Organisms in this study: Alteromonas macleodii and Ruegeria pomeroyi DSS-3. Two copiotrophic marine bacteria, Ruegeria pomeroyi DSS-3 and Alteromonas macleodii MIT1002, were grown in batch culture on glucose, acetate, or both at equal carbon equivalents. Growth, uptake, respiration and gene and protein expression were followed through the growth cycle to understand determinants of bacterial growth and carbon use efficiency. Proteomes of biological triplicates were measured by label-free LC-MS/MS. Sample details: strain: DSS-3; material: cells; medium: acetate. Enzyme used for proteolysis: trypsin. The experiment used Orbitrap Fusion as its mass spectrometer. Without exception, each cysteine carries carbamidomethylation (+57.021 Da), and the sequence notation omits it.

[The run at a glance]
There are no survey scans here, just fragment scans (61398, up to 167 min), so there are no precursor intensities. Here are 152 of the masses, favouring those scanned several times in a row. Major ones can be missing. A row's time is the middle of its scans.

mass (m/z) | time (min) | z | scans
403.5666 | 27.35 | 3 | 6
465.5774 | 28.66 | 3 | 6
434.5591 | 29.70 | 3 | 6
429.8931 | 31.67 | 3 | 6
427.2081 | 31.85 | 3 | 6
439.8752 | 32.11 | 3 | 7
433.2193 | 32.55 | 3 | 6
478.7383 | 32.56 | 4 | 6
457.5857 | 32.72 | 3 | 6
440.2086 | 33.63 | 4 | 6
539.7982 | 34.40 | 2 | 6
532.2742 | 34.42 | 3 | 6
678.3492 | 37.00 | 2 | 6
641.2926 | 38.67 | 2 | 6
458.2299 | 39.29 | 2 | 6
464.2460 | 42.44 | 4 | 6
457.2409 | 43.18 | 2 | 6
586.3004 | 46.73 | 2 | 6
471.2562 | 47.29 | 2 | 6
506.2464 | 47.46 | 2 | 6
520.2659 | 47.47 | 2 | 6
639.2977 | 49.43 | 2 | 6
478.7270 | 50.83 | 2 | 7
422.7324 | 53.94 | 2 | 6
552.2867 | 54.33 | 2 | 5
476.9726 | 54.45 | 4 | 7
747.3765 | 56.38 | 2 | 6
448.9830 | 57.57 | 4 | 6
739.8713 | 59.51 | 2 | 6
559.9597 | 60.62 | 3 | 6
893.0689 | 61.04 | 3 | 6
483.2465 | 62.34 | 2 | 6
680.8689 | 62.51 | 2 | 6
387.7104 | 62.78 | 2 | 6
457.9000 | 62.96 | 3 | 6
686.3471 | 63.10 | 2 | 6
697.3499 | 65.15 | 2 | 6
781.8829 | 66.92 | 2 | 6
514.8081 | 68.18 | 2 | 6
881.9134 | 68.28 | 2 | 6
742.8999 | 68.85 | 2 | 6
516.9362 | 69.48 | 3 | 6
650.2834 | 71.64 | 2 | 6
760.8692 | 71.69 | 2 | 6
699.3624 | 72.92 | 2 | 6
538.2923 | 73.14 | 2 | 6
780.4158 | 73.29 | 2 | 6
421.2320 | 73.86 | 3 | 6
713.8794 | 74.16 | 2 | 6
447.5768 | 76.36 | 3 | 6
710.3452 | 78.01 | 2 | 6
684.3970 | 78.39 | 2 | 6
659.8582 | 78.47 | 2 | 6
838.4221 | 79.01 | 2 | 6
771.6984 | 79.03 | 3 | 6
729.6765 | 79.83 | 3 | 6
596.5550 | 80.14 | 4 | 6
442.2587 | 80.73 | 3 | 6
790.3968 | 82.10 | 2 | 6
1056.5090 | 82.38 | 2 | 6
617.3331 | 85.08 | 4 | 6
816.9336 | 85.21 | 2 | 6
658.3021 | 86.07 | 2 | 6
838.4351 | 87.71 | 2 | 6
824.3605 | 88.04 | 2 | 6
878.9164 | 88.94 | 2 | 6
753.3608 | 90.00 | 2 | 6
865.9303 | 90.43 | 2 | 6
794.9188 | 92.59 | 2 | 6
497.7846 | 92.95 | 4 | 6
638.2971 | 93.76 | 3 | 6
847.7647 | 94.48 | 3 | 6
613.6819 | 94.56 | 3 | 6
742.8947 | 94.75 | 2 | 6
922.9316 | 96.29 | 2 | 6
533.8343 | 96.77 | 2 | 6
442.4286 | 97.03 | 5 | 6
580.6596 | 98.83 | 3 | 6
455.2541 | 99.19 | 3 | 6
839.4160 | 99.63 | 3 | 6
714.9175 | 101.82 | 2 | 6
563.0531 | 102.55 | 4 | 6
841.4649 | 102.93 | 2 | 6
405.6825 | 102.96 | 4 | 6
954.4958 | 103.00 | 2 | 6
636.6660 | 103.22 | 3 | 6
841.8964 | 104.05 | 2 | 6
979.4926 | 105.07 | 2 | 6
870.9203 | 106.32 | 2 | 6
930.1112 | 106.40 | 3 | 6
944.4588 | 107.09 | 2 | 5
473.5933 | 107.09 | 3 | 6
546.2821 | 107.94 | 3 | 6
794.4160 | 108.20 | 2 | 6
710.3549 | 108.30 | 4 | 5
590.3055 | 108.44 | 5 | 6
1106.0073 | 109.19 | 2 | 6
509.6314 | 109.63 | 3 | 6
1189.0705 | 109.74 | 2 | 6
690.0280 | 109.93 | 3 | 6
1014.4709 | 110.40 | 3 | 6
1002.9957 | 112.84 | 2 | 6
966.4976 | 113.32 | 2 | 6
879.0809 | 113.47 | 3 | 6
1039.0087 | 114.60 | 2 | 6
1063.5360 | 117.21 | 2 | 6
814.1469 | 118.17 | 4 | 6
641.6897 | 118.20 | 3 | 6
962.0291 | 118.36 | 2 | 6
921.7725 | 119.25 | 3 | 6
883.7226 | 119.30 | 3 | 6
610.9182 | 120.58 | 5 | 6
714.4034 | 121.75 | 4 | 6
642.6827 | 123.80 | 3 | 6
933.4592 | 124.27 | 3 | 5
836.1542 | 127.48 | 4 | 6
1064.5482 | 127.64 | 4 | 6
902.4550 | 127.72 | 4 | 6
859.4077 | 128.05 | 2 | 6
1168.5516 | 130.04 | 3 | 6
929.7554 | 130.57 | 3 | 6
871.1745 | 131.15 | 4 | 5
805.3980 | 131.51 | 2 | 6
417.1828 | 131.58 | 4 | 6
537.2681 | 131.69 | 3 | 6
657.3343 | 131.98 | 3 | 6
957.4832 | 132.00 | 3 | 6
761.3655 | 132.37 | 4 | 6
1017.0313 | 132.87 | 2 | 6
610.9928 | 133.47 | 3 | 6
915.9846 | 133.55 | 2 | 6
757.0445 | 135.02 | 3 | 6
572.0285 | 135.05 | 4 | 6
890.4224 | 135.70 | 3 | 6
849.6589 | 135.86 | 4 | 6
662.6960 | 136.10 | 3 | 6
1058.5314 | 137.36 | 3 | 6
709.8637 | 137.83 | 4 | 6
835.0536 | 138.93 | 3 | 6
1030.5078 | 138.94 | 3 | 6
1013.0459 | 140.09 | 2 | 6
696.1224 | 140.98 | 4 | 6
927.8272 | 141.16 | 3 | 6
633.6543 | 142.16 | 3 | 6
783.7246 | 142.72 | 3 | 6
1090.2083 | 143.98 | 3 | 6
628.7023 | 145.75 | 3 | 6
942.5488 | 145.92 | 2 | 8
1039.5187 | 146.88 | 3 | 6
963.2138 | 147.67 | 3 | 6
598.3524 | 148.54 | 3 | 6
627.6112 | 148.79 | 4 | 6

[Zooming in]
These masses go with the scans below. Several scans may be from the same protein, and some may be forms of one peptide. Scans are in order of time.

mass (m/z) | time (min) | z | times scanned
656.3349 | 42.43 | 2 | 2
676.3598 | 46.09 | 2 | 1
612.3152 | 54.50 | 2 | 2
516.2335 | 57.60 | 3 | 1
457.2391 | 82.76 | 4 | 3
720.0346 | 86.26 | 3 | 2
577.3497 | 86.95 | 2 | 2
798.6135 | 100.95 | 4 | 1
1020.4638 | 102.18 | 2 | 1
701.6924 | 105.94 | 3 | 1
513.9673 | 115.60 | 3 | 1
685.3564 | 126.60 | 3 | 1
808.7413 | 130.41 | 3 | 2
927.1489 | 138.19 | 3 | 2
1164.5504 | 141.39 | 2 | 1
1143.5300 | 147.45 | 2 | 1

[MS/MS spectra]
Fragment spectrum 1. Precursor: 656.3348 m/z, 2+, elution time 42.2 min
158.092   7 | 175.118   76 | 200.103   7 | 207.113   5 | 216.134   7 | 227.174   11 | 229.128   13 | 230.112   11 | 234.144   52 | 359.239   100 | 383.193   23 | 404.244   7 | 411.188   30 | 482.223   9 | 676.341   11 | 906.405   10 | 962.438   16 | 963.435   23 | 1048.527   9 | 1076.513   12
Matched peaks: no assignments
Peptide call: none found

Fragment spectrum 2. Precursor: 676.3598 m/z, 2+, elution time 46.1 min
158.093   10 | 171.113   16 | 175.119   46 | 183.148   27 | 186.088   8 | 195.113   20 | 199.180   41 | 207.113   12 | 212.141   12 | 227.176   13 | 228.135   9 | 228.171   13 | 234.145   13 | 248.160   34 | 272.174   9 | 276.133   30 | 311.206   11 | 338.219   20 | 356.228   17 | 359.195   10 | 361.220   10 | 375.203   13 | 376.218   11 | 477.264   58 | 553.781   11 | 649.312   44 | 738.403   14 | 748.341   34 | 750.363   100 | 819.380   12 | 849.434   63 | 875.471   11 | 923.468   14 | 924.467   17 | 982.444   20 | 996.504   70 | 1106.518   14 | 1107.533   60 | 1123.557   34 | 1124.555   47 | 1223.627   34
Matched peaks: y2 (248.160) | y3 (376.218) | y4 (477.264) | y6 (649.312) | y7 (750.363) | y8 (849.434) | y9 (996.504) | y10 (1124.555) | y11 (1223.627) | b2 (228.171) | b3 (356.228) | b8 (875.471) | y3-NH3 (359.195) | y10-NH3 (1107.533) | y10-H2O++ (553.781) | b3-H2O (338.219) | internal VQ (228.135) | internal QF (276.133) | internal VQF (375.203)
Peptide call: KVQFVTGDTQTK
Confidence in the match: fairly high, 90%
From: Branched-chain amino acid ABC transporter, periplasmic substrate-binding protein (SPO1021, Q5LUN2)

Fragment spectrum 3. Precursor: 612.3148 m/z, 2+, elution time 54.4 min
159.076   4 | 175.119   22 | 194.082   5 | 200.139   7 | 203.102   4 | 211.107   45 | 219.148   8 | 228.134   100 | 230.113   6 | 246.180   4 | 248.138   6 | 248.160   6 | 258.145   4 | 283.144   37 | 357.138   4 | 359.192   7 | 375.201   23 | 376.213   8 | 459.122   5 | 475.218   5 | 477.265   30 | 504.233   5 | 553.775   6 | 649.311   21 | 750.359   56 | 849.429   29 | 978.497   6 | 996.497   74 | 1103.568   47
Against scan 2, this peptide measures about 128.09 Da lighter. Recurring here: scan 2's y2, y3, y4, y6, y7, y8 and y9. Moved by the same mass: scan 2's b3 to 228.134 (b2 here).
Matched peaks: y2 (248.160) | y3 (376.213) | y4 (477.265) | y6 (649.311) | y7 (750.359) | y8 (849.429) | y9 (996.497) | b2 (228.134) | b3 (375.201) | y3-NH3 (359.192) | y10-H2O++ (553.775) | b2-NH3 (211.107) | a2 (200.139) | internal TG (159.076) | internal TQ (230.113) | internal VTG (258.145)
Peptide call: VQFVTGDTQTK
Confidence in the match: high, 99%
From: Branched-chain amino acid ABC transporter, periplasmic substrate-binding protein (SPO1021, Q5LUN2)

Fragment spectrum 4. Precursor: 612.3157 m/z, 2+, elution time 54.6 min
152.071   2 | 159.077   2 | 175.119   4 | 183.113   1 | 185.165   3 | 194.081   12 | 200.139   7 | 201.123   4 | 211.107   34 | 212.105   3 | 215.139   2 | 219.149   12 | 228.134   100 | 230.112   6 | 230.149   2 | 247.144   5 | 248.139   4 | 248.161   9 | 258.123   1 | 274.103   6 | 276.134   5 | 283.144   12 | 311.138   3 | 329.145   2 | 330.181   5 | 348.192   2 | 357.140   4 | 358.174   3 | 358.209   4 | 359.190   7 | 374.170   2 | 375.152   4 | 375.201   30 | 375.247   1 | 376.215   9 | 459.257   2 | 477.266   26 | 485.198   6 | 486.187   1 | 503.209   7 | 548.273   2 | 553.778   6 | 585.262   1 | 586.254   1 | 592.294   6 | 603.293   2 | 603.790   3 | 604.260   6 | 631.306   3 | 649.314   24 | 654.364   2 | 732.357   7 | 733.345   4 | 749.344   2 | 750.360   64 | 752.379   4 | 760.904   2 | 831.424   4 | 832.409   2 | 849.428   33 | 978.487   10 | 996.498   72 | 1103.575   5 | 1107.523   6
The same precursor as scan 3 and at about the same time. Recurring here: that scan's b3, y2, y3, y4, y6, y7, y8 and y9.
Matched peaks: y2 (248.161) | y3 (376.215) | y4 (477.266) | y5 (592.294) | y6 (649.314) | y7 (750.360) | y8 (849.428) | y9 (996.498) | b2 (228.134) | b3 (375.201) | y2-H2O (230.149) | y3-H2O (358.209) | y3-NH3 (359.190) | y4-H2O (459.257) | y6-H2O (631.306) | y7-H2O (732.357) | y8-H2O (831.424) | y8-NH3 (832.409) | y9-H2O (978.487) | y10-NH3 (1107.523) | y10-H2O++ (553.778) | b2-NH3 (211.107) | b3-NH3 (358.174) | a2 (200.139) | internal TG (159.077) | internal VT-H2O (183.113) | internal VT (201.123) | internal FV-CO (219.149) | internal TQ (230.112) | internal FV (247.144) | internal QF-CO (248.139) | internal TGD (274.103) | internal QF (276.134) | internal FVT-H2O (330.181) | internal FVT (348.192) | internal TGDT (375.152)
Peptide call: VQFVTGDTQTK
Confidence in the match: high, 99%
From: Branched-chain amino acid ABC transporter, periplasmic substrate-binding protein (SPO1021, Q5LUN2)

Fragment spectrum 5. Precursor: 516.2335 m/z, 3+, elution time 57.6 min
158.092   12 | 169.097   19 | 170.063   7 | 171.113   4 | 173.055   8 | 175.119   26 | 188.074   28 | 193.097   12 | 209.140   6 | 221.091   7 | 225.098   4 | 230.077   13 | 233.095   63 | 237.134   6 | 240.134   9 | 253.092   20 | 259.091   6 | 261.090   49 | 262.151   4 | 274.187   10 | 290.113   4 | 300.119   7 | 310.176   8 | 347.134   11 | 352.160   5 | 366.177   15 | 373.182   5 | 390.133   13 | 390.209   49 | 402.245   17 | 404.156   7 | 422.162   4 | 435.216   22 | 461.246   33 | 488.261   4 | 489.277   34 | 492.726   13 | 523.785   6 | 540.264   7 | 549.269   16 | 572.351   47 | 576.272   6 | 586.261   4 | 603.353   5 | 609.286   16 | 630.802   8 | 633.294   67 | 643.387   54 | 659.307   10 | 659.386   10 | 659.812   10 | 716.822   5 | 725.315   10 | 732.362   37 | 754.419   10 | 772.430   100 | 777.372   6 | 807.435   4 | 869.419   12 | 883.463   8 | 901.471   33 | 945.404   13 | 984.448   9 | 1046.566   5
Matched peaks: y1 (175.119) | y2 (262.151) | y3 (390.209) | y4 (461.246) | y5 (576.272) | y6 (633.294) | y7 (732.362) | y8 (869.419) | y8++ (435.216) | y9 (984.448) | y9++ (492.726) | y10++ (549.269) | y11++ (630.802) | y12++ (659.307) | y13++ (716.822) | b3 (230.077) | y1-NH3 (158.092) | y3-NH3 (373.182) | y10-H2O++ (540.264) | internal DHV (352.160) | internal LDH (366.177) | y12++ isotope (659.812)
Peptide call: GGDGYLDHVGDAQSR
Confidence in the match: high, 99%
From: Glucose-6-phosphate 1-dehydrogenase (zwf-2, Q5LP19)
Another precursor seems to contribute: APEAAKPAAPAAPAAPAPSDYK, charge 4, m/z 516.27; its peaks: b2 (169.097) | y2 (310.176) | y5 (609.286) | y7 (777.372) | b9 (807.435) | b12 (1046.566)

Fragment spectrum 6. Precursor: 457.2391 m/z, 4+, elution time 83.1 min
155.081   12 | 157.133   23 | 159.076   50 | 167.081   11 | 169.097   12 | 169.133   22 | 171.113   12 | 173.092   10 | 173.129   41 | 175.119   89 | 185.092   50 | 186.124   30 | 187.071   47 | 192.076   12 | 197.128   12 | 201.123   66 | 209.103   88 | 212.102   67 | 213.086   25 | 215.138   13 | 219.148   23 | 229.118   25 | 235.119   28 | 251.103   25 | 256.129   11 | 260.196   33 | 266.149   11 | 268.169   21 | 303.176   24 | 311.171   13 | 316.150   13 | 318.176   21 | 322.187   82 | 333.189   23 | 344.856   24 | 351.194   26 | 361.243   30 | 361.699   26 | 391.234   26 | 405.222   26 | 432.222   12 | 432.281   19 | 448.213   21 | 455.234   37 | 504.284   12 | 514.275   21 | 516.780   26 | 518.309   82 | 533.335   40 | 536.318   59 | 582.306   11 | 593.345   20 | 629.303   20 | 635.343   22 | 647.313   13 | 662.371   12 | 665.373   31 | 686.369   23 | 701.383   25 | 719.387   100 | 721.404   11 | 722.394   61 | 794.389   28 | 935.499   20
Matched peaks: y3 (318.176) | y4 (455.234) | y6 (665.373) | y6++ (333.189) | y7 (722.394) | y7++ (361.699) | y9 (935.499) | y10++ (516.780) | y10+++ (344.856) | b2 (213.086) | b6 (647.313) | b7 (794.389) | b6-H2O (629.303) | a2 (185.092) | internal PNV (311.171) | internal GPIH (405.222) | internal PHSIF (582.306)
Peptide call: DPPHSIFPNVGPIHGNK
Confidence in the match: high, 99%
From: Glucose-6-phosphate 1-dehydrogenase (zwf-2, Q5LP19)
Another precursor seems to contribute: AHLLTIGETATIK, charge 3, m/z 456.60; its peaks: b2 (209.103) | y2 (260.196) | b3 (322.187) | y3 (361.243) | y4 (432.281) | b5 (536.318) | y6 (662.371) | y7 (719.387)

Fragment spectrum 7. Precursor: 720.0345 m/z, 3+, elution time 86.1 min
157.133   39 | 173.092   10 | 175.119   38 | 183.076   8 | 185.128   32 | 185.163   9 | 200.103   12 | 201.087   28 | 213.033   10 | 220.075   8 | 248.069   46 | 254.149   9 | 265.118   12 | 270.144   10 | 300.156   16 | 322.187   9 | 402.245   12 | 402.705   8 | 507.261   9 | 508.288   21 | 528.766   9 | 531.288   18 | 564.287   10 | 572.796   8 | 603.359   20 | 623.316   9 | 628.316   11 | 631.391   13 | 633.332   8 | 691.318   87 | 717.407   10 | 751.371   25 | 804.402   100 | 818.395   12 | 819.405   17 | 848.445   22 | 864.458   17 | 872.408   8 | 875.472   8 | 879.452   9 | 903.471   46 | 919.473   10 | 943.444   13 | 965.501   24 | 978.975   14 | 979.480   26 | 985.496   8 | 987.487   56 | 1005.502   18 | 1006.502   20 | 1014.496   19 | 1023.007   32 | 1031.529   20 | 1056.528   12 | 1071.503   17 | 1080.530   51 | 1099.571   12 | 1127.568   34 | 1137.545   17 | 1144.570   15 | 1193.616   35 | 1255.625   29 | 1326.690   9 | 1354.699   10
Matched peaks: y1 (175.119) | y3 (402.245) | y4 (531.288) | y5 (691.318) | y6 (804.402) | y6++ (402.705) | y7 (903.471) | y8 (1031.529) | y15++ (879.452) | y17++ (987.487) | y18++ (1023.007) | b2 (185.128) | b9 (985.496) | b10 (1056.528) | b10++ (528.766) | b11 (1127.568) | b11++ (564.287) | b12 (1255.625) | b12++ (628.316) | b13 (1354.699) | y8-NH3 (1014.496) | y8-H2O++ (507.261) | y17-NH3++ (978.975) | b3-H2O (254.149) | a2 (157.133) | a11 (1099.571) | a13 (1326.690) | internal TA (173.092) | internal AQ (200.103) | y17-NH3++ isotope (979.480)
Peptide call: IASETRPETAAQVICENIR
Confidence in the match: high, 99%
From: D-isomer specific 2-hydroxyacid dehydrogenase family protein (SPO0415, Q5LWC7)

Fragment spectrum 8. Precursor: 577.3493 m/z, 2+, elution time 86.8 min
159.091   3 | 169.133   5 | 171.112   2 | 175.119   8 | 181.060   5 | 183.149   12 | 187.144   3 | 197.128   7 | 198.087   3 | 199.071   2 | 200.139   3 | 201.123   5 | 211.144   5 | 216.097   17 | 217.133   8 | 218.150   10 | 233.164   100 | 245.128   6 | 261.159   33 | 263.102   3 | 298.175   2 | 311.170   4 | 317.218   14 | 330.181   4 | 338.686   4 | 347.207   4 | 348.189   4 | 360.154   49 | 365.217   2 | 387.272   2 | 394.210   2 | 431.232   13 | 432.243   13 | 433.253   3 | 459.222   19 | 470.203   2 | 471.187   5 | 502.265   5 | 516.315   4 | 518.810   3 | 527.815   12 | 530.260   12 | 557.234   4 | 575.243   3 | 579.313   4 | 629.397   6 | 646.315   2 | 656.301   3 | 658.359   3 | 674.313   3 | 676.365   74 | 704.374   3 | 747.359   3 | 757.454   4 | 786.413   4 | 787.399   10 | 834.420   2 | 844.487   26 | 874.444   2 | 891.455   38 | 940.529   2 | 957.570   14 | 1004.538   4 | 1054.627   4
Matched peaks: y1 (175.119) | y3 (387.272) | y4 (516.315) | y5 (629.397) | y6 (757.454) | y7 (844.487) | y8 (957.570) | y9 (1054.627) | y9++ (527.815) | b2 (197.128) | y9-H2O++ (518.810) | a2 (169.133)
Peptide call: VPLSQIEIVR
Confidence in the match: high, 99%
From: Uncharacterized protein (SPO0285, Q5LX77)
Another precursor seems to contribute: FLSQPFDVAK, charge 2, m/z 576.31; its peaks: y2 (218.150) | b2 (261.159) | y3 (317.218) | b3 (348.189) | y4 (432.243) | y5 (579.313) | y6 (676.365) | y8 (891.455) | y9 (1004.538)

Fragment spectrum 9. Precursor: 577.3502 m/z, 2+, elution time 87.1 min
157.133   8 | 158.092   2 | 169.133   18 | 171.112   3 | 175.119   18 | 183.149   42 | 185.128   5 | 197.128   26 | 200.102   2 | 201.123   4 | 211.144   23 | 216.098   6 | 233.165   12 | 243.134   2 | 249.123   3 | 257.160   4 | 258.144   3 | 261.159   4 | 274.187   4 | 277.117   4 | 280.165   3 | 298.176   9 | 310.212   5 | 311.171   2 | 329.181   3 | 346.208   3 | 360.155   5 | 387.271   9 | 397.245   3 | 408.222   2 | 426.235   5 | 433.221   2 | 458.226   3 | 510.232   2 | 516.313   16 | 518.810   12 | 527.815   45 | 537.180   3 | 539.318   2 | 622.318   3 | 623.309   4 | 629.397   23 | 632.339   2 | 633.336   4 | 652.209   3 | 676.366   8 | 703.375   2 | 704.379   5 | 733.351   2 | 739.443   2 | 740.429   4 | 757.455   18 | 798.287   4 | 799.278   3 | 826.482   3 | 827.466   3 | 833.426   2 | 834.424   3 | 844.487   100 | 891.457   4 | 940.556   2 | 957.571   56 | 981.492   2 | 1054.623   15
Same precursor as scan 8 and at about the same time. The peaks in common include scan 8's y3, y4, y5, y6, y7, y8, y9 and y9++.
Matched peaks: y1 (175.119) | y2 (274.187) | y3 (387.271) | y4 (516.313) | y5 (629.397) | y6 (757.455) | y7 (844.487) | y8 (957.571) | y9 (1054.623) | y9++ (527.815) | b2 (197.128) | b3 (310.212) | b4 (397.245) | y1-NH3 (158.092) | y2-NH3 (257.160) | y6-H2O (739.443) | y6-NH3 (740.429) | y7-H2O (826.482) | y7-NH3 (827.466) | y9-H2O++ (518.810) | a2 (169.133) | internal PL-CO (183.149) | internal LS (201.123) | internal PL (211.144) | internal SQ (216.098) | internal IE (243.134) | internal PLS-H2O (280.165) | internal PLS (298.176) | internal LSQ-H2O (311.171) | internal LSQ (329.181) | internal PLSQ (426.235) | internal SQIE (458.226) | internal PLSQI (539.318)
Peptide call: VPLSQIEIVR
Confidence in the match: high, 99%
From: Uncharacterized protein (SPO0285, Q5LX77)

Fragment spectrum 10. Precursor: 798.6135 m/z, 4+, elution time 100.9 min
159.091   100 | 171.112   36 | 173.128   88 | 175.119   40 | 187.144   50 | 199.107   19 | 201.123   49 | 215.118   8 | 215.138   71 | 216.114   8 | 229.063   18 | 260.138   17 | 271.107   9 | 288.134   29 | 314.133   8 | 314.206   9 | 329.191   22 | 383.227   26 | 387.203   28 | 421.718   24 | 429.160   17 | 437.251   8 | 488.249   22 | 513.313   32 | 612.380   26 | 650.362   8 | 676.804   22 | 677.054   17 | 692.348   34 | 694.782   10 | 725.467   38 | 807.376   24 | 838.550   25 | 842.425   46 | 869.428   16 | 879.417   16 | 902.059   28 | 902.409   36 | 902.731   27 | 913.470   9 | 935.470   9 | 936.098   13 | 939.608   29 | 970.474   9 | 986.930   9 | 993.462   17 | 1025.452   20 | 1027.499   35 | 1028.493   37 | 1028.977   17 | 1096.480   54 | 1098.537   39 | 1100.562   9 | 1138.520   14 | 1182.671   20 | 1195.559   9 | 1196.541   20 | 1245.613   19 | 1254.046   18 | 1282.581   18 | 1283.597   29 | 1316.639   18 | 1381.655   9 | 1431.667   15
Matched peaks: y1 (175.119) | y7 (842.425) | y7++ (421.718) | y8 (913.470) | y9 (970.474) | y10 (1027.499) | y11 (1098.537) | y12 (1245.613) | y13 (1316.639) | y14 (1431.667) | y18++ (935.470) | y20++ (1028.493) | y22++ (1138.520) | y26+++ (902.059) | b2 (201.123) | b3 (387.203) | b4 (488.249) | a2 (173.128) | internal PTD (314.133) | internal PTDD (429.160) | imm W (159.091)
Peptide call: TVWTPTDDGYADLTSHDAFAGGAPHNTFAR
Confidence in the match: high, 99%
From: Cytochrome P450 family protein (SPO0764, Q5LVD8)

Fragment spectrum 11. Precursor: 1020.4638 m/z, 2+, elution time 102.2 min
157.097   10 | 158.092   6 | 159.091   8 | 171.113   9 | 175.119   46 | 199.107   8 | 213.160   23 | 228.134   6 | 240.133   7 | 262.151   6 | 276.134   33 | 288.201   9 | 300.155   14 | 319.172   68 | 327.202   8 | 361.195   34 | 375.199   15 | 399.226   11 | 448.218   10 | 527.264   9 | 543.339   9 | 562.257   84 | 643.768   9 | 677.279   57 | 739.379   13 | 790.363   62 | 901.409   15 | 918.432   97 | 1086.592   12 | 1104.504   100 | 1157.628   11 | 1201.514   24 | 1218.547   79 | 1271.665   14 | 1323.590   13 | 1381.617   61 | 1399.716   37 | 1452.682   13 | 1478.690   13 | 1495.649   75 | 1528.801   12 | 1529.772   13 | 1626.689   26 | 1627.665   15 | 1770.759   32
Matched peaks: y1 (175.119) | y2 (262.151) | y3 (319.172) | y4 (448.218) | y5 (562.257) | y6 (677.279) | y7 (790.363) | y8 (918.432) | y9 (1104.504) | y10 (1218.547) | y11 (1381.617) | y12 (1495.649) | y13 (1626.689) | y15 (1770.759) | b2 (157.097) | b4 (327.202) | b13 (1478.690) | y1-NH3 (158.092) | y8-NH3 (901.409) | y10-NH3 (1201.514) | b6-H2O (527.264) | internal LG (171.113) | internal VL (213.160) | imm W (159.091)
Peptide call: GVLGSMNYNWQLDNEGSR
Confidence in the match: high, 99%
From: Branched-chain amino acid ABC transporter, periplasmic substrate-binding protein (SPO1021, Q5LUN2)

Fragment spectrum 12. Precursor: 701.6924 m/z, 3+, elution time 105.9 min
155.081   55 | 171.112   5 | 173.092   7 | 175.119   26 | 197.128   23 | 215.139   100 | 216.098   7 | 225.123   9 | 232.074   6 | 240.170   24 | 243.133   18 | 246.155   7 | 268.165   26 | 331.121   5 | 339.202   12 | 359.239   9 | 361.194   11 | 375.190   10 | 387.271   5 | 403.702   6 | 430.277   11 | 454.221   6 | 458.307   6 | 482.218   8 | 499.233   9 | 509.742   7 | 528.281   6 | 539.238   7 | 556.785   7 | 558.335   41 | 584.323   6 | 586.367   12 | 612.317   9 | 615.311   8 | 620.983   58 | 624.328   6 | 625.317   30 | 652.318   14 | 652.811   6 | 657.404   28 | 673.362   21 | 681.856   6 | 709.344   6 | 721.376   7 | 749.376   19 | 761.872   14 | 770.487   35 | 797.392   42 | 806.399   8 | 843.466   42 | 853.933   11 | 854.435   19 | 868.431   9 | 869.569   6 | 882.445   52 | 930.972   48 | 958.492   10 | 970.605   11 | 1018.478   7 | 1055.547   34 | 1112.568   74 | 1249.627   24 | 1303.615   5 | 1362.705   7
Matched peaks: y1 (175.119) | y2 (246.155) | y3 (359.239) | y4 (430.277) | y5 (558.335) | y6 (673.362) | y8 (843.466) | y9 (958.492) | y10 (1055.547) | y10++ (528.281) | y11 (1112.568) | y11++ (556.785) | y12 (1249.627) | y12++ (625.317) | y13 (1362.705) | y13++ (681.856) | y14++ (761.872) | y15++ (797.392) | y16++ (853.933) | y17++ (882.445) | y18++ (930.972) | y18+++ (620.983) | b2 (243.133) | b8 (854.435) | b2-H2O (225.123) | a2 (215.139) | internal PG (155.081) | internal GI (171.112) | internal AC (232.074) | internal LPG (268.165) | internal PGIA (339.202) | internal ACLH (482.218) | internal PGIAC (499.233) | internal PGIACL (612.317)
Peptide call: ELPGIACLHGPDGLDQALAR
Confidence in the match: high, 99%
From: D-isomer specific 2-hydroxyacid dehydrogenase family protein (SPO0415, Q5LWC7)
Another precursor seems to contribute: TNDEAGDGTTTATVLAQAIVR, charge 3, m/z 702.02; its peaks: b2 (216.098) | b3 (331.121) | y3 (387.271) | y4 (458.307) | y5 (586.367) | y6 (657.404) | y7 (770.487) | y9 (970.605)

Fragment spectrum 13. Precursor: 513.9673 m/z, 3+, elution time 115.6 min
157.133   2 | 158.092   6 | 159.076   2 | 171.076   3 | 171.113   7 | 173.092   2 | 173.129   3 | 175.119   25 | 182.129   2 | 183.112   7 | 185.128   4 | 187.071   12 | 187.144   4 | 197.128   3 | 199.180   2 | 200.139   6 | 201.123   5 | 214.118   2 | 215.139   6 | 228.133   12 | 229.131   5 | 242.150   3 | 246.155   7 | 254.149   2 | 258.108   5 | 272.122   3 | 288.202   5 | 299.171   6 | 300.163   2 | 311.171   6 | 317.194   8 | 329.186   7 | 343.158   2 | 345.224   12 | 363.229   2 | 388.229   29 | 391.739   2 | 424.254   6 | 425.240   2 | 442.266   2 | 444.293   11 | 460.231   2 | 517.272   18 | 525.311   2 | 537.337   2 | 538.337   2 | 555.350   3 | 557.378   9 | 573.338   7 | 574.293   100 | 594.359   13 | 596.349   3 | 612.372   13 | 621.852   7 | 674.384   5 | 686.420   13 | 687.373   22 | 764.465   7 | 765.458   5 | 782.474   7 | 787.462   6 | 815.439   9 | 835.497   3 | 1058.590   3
Matched peaks: y1 (175.119) | y2 (246.155) | y3 (317.194) | y4 (388.229) | y5 (517.272) | y6 (574.293) | y7 (687.373) | y9 (815.439) | b2 (228.133) | b3 (329.186) | b4 (442.266) | b5 (555.350) | b6 (612.372) | b8 (782.474) | y1-NH3 (158.092) | y2-NH3 (229.131) | y3-NH3 (300.163) | b3-H2O (311.171) | b4-H2O (424.254) | b4-NH3 (425.240) | b5-H2O (537.337) | b6-H2O (594.359) | b8-H2O (764.465) | b8-NH3 (765.458) | b9-H2O (835.497) | a2 (200.139) | internal AL-CO (157.133) | internal GE-CO (159.076) | internal LG (171.113) | internal VT-CO (173.129) | internal VT-H2O (183.112) | internal AL (185.128) | internal GE (187.071) | internal TI-CO (187.144) | internal TI-H2O (197.128) | internal VT (201.123) | internal AAA (214.118) | internal TI (215.139) | internal LGA (242.150) | internal GEA (258.108) | internal EAA (272.122) | internal GLGA (299.171) | internal EAAA (343.158)
Peptide call: QVTILGLGALGEAAAR
Confidence in the match: high, 99%
From: D-isomer specific 2-hydroxyacid dehydrogenase family protein (SPO0415, Q5LWC7)

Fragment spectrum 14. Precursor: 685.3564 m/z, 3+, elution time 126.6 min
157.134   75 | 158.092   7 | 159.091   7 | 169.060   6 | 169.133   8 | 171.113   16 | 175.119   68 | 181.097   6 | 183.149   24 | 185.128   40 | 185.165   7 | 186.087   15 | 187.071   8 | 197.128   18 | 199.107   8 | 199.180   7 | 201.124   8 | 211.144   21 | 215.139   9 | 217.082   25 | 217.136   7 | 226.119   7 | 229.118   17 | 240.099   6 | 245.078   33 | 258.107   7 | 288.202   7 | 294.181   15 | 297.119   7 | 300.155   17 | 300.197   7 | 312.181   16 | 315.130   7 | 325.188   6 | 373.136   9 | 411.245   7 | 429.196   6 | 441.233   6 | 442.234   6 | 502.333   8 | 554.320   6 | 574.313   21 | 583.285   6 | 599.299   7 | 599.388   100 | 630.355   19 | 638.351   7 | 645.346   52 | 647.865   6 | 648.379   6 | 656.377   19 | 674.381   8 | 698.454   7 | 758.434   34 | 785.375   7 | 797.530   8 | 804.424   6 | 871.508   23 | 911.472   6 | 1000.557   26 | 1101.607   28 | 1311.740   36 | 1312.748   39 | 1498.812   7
Matched peaks: y1 (175.119) | y2 (312.181) | y3 (411.245) | y4 (574.313) | y5 (645.346) | y6 (758.434) | y7 (871.508) | y8 (1000.557) | y9 (1101.607) | y11 (1311.740) | y11++ (656.377) | b2 (185.128) | b3 (300.155) | b4 (429.196) | y1-NH3 (158.092) | y11-NH3++ (647.865) | y14-H2O++ (804.424) | a2 (157.134) | internal GE-H2O (169.060) | internal PL-CO (183.149) | internal QG (186.087) | internal GE (187.071) | internal LT-H2O (197.128) | internal LD-CO (201.124) | internal PL (211.144) | internal LT (215.139) | internal DE-CO (217.082) | internal LD (229.118) | internal EQ-H2O (240.099) | internal DE (245.078) | internal EQ (258.107) | internal EQG-H2O (297.119) | internal EQG (315.130) | internal DEQ (373.136) | internal EPLT (441.233) | internal PLTEL (554.320) | y11 isotope (1312.748)
Peptide call: ALDEQGEPLTELLAYVHR
Confidence in the match: high, 99%
From: Transcriptional regulator, TetR family (SPO1780, Q5LSI8)

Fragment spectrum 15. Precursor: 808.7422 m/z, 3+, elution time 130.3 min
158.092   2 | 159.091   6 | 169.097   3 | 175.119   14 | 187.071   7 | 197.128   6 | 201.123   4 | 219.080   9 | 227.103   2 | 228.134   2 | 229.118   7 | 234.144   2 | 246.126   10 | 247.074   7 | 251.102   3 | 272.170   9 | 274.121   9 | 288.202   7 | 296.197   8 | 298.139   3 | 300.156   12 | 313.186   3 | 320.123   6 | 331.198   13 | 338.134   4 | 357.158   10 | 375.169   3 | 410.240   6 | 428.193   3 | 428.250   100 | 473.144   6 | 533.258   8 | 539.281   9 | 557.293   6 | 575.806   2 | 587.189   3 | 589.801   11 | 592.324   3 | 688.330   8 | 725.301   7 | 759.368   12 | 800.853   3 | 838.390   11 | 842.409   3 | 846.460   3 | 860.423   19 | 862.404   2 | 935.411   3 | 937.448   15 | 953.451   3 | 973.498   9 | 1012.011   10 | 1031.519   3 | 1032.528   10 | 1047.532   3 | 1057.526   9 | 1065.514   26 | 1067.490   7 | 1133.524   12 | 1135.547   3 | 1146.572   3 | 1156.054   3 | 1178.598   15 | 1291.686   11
Matched peaks: y2 (234.144) | y3 (331.198) | y4 (428.250) | y5 (557.293) | y6 (688.330) | y7 (759.368) | y8 (860.423) | y9 (973.498) | y10 (1133.524) | b2 (247.074) | b6 (725.301) | b7 (838.390) | b8 (937.448) | b9 (1065.514) | b9++ (533.258) | b10 (1178.598) | b10++ (589.801) | b11 (1291.686) | y3-H2O (313.186) | y4-H2O (410.240) | y5-H2O (539.281) | y8-H2O (842.409) | y18-NH3++ (1031.519) | y20-NH3++ (1146.572) | a2 (219.080) | internal EP (227.103) | internal VQ (228.134) | internal LC-CO (246.126) | internal LC (274.121) | internal CLT-H2O (357.158) | internal CLT (375.169)
Peptide call: DMVQNHLVQLLCLTAMEPPSK
Confidence in the match: high, 99%
From: Glucose-6-phosphate 1-dehydrogenase (zwf-2, Q5LP19)

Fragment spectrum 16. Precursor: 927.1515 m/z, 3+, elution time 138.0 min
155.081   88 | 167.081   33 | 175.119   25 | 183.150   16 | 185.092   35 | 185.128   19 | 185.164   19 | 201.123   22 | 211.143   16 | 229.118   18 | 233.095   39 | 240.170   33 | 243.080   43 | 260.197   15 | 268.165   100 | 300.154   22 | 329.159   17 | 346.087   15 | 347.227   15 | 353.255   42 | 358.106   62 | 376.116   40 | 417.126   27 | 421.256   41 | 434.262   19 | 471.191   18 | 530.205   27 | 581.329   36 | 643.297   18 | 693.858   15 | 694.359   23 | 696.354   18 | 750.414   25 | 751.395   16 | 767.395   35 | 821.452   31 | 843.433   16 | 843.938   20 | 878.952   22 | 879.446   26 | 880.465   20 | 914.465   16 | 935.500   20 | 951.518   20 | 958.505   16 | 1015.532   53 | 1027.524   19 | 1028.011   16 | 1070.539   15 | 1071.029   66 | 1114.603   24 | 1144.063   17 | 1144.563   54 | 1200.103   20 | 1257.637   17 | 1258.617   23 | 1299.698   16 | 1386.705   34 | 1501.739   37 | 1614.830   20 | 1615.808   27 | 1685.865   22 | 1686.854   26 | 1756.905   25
Matched peaks: y1 (175.119) | y3 (421.256) | y6 (750.414) | y7 (821.452) | y8 (958.505) | y9 (1015.532) | y10 (1114.603) | y13 (1386.705) | y13++ (693.858) | y14 (1501.739) | y15 (1614.830) | y16 (1685.865) | y16++ (843.433) | y17 (1756.905) | y17++ (878.952) | y18++ (935.500) | y23++ (1200.103) | b2 (155.081) | b3 (268.165) | a3 (240.170) | internal DAL (300.154) | internal DDD (346.087) | internal DDDA (417.126) | y13++ isotope (694.359) | y16++ isotope (843.938) | y17++ isotope (879.446) | y16 isotope (1686.854)
Peptide call: GPLIDDDALLAALDSGQVGHATLDVFR
Confidence in the match: fairly high, 90%
From: D-isomer specific 2-hydroxyacid dehydrogenase family protein (SPO0415, Q5LWC7)
Another precursor seems to contribute: EMDLFSNLRPAQCFDALADFSSLK, charge 3, m/z 925.78; its peaks: y2 (260.197) | y3 (347.227) | b3 (376.116) | y4 (434.262) | y5 (581.329) | y6 (696.354) | y7 (767.395) | y9 (951.518)

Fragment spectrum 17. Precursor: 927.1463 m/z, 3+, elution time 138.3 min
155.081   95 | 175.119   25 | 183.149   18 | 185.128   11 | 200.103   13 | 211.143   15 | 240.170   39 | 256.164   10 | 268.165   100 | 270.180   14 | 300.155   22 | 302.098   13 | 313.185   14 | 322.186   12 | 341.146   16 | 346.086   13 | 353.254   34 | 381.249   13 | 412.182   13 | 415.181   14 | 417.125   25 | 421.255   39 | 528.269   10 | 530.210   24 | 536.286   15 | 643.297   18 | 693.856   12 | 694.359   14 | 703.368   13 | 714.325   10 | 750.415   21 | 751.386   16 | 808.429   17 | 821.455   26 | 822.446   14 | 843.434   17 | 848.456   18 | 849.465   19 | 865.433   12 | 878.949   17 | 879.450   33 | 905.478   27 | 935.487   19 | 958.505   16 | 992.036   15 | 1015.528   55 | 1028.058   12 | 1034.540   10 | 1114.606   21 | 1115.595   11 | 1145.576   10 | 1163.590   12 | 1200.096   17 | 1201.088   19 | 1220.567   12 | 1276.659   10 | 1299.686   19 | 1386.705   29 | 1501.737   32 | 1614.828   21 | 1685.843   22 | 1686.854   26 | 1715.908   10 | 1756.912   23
The same precursor as scan 16 and at about the same time. Shared peaks include scan 16's y14, y15, y16, y16++, y17, y17++, y18++ and y23++.
Matched peaks: y1 (175.119) | y2 (322.186) | y3 (421.255) | y4 (536.286) | y6 (750.415) | y7 (821.455) | y8 (958.505) | y9 (1015.528) | y10 (1114.606) | y12 (1299.686) | y13 (1386.705) | y13++ (693.856) | y14 (1501.737) | y15 (1614.828) | y16 (1685.843) | y16++ (843.434) | y17 (1756.912) | y17++ (878.949) | y18++ (935.487) | y19++ (992.036) | y23++ (1200.096) | b2 (155.081) | b3 (268.165) | b4 (381.249) | a3 (240.170) | a4 (353.254) | internal PL-CO (183.149) | internal AL (185.128) | internal PL (211.143) | internal LAA (256.164) | internal DAL (300.155) | internal DDA (302.098) | internal DDD (346.086) | internal DDAL (415.181) | internal DDDA (417.125) | y13++ isotope (694.359) | y17++ isotope (879.450) | y16 isotope (1686.854)
Peptide call: GPLIDDDALLAALDSGQVGHATLDVFR
Confidence in the match: high, 99%
From: D-isomer specific 2-hydroxyacid dehydrogenase family protein (SPO0415, Q5LWC7)

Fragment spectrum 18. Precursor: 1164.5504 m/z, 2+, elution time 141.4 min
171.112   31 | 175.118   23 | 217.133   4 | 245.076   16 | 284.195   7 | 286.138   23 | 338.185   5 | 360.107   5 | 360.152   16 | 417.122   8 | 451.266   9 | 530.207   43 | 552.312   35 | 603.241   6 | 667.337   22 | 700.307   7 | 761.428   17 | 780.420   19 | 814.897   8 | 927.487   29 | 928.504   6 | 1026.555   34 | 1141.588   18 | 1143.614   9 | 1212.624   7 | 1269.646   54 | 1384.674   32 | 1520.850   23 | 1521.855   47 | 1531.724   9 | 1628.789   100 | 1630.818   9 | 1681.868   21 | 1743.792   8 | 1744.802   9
Matched peaks: y1 (175.118) | y2 (338.185) | y3 (451.266) | y4 (552.312) | y5 (667.337) | y6 (780.420) | y7 (927.487) | y8 (1026.555) | y9 (1141.588) | y10 (1212.624) | y11 (1269.646) | y12 (1384.674) | y13 (1531.724) | y14 (1628.789) | y14++ (814.897) | y15 (1743.792) | b2 (171.112) | b3 (284.195) | b7 (700.307) | internal DE (245.076) | internal LGD (286.138) | internal DPF (360.152) | internal GDED (417.122) | internal PFDGAD (603.241) | y15 isotope (1744.802)
Peptide call: AVLGDEDPFDGADVFLDTLYR
Confidence in the match: high, 99%
From: Transcriptional regulator, TetR family (SPO1780, Q5LSI8)

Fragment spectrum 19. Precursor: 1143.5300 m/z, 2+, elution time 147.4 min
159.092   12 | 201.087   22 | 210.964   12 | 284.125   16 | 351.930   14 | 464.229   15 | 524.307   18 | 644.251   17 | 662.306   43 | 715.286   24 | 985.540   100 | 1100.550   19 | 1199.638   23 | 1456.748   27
Matched peaks: y5 (662.306) | y8 (985.540) | y9 (1100.550) | y10 (1199.638) | y12 (1456.748) | b7 (644.251) | internal EA (201.087) | internal PIIAE (524.307) | imm W (159.092)
Peptide call: GDEAEAAWAWVDPIIAEWEK
Confidence in the match: fairly high, 90%
From: Glucose-6-phosphate 1-dehydrogenase (zwf-2, Q5LP19)

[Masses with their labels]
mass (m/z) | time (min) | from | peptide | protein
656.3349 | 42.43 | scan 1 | no label | -
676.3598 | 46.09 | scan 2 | KVQFVTGDTQTK | Branched-chain amino acid ABC transporter, periplasmic substrate-binding protein (Q5LUN2)
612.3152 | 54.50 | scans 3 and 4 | VQFVTGDTQTK | Branched-chain amino acid ABC transporter, periplasmic substrate-binding protein (Q5LUN2)
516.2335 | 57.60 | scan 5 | GGDGYLDHVGDAQSR | zwf-2
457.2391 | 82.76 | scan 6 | DPPHSIFPNVGPIHGNK | zwf-2
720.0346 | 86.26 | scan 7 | IASETRPETAAQVICENIR | D-isomer specific 2-hydroxyacid dehydrogenase family protein (Q5LWC7)
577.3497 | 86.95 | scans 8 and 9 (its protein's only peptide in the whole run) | VPLSQIEIVR | Uncharacterized protein (Q5LX77) (rests on one peptide)
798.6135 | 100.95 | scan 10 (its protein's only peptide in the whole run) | TVWTPTDDGYADLTSHDAFAGGAPHNTFAR | Cytochrome P450 family protein (Q5LVD8) (rests on one peptide)
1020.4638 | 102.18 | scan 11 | GVLGSMNYNWQLDNEGSR | Branched-chain amino acid ABC transporter, periplasmic substrate-binding protein (Q5LUN2)
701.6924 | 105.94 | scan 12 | ELPGIACLHGPDGLDQALAR | D-isomer specific 2-hydroxyacid dehydrogenase family protein (Q5LWC7)
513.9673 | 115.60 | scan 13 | QVTILGLGALGEAAAR | D-isomer specific 2-hydroxyacid dehydrogenase family protein (Q5LWC7)
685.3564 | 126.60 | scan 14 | ALDEQGEPLTELLAYVHR | Transcriptional regulator, TetR family (Q5LSI8)
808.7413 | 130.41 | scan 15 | DMVQNHLVQLLCLTAMEPPSK | zwf-2
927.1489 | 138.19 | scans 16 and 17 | GPLIDDDALLAALDSGQVGHATLDVFR | D-isomer specific 2-hydroxyacid dehydrogenase family protein (Q5LWC7)
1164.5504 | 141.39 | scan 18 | AVLGDEDPFDGADVFLDTLYR | Transcriptional regulator, TetR family (Q5LSI8)
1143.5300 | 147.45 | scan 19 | GDEAEAAWAWVDPIIAEWEK | zwf-2

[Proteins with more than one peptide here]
- Scans 2, 3, 4 and 11: 3 peptides of Branched-chain amino acid ABC transporter, periplasmic substrate-binding protein (SPO1021, Q5LUN2). These scans cover residues 101-112 and 310-327 of its 450 residues.
- Scans 5, 6, 15 and 19: 4 peptides of Glucose-6-phosphate 1-dehydrogenase (zwf-2, Q5LP19). These scans cover residues 235-255, 290-304, 346-362 and 430-449 of its 483 residues.
- Scans 7, 12, 13, 16 and 17: 4 peptides of D-isomer specific 2-hydroxyacid dehydrogenase family protein (SPO0415, Q5LWC7). These scans cover residues 136-151, 169-188, 226-252 and 274-292 of its 310 residues.
- Scans 14 and 18: 2 peptides of Transcriptional regulator, TetR family (SPO1780, Q5LSI8). These scans cover residues 78-95 and 177-197 of its 205 residues.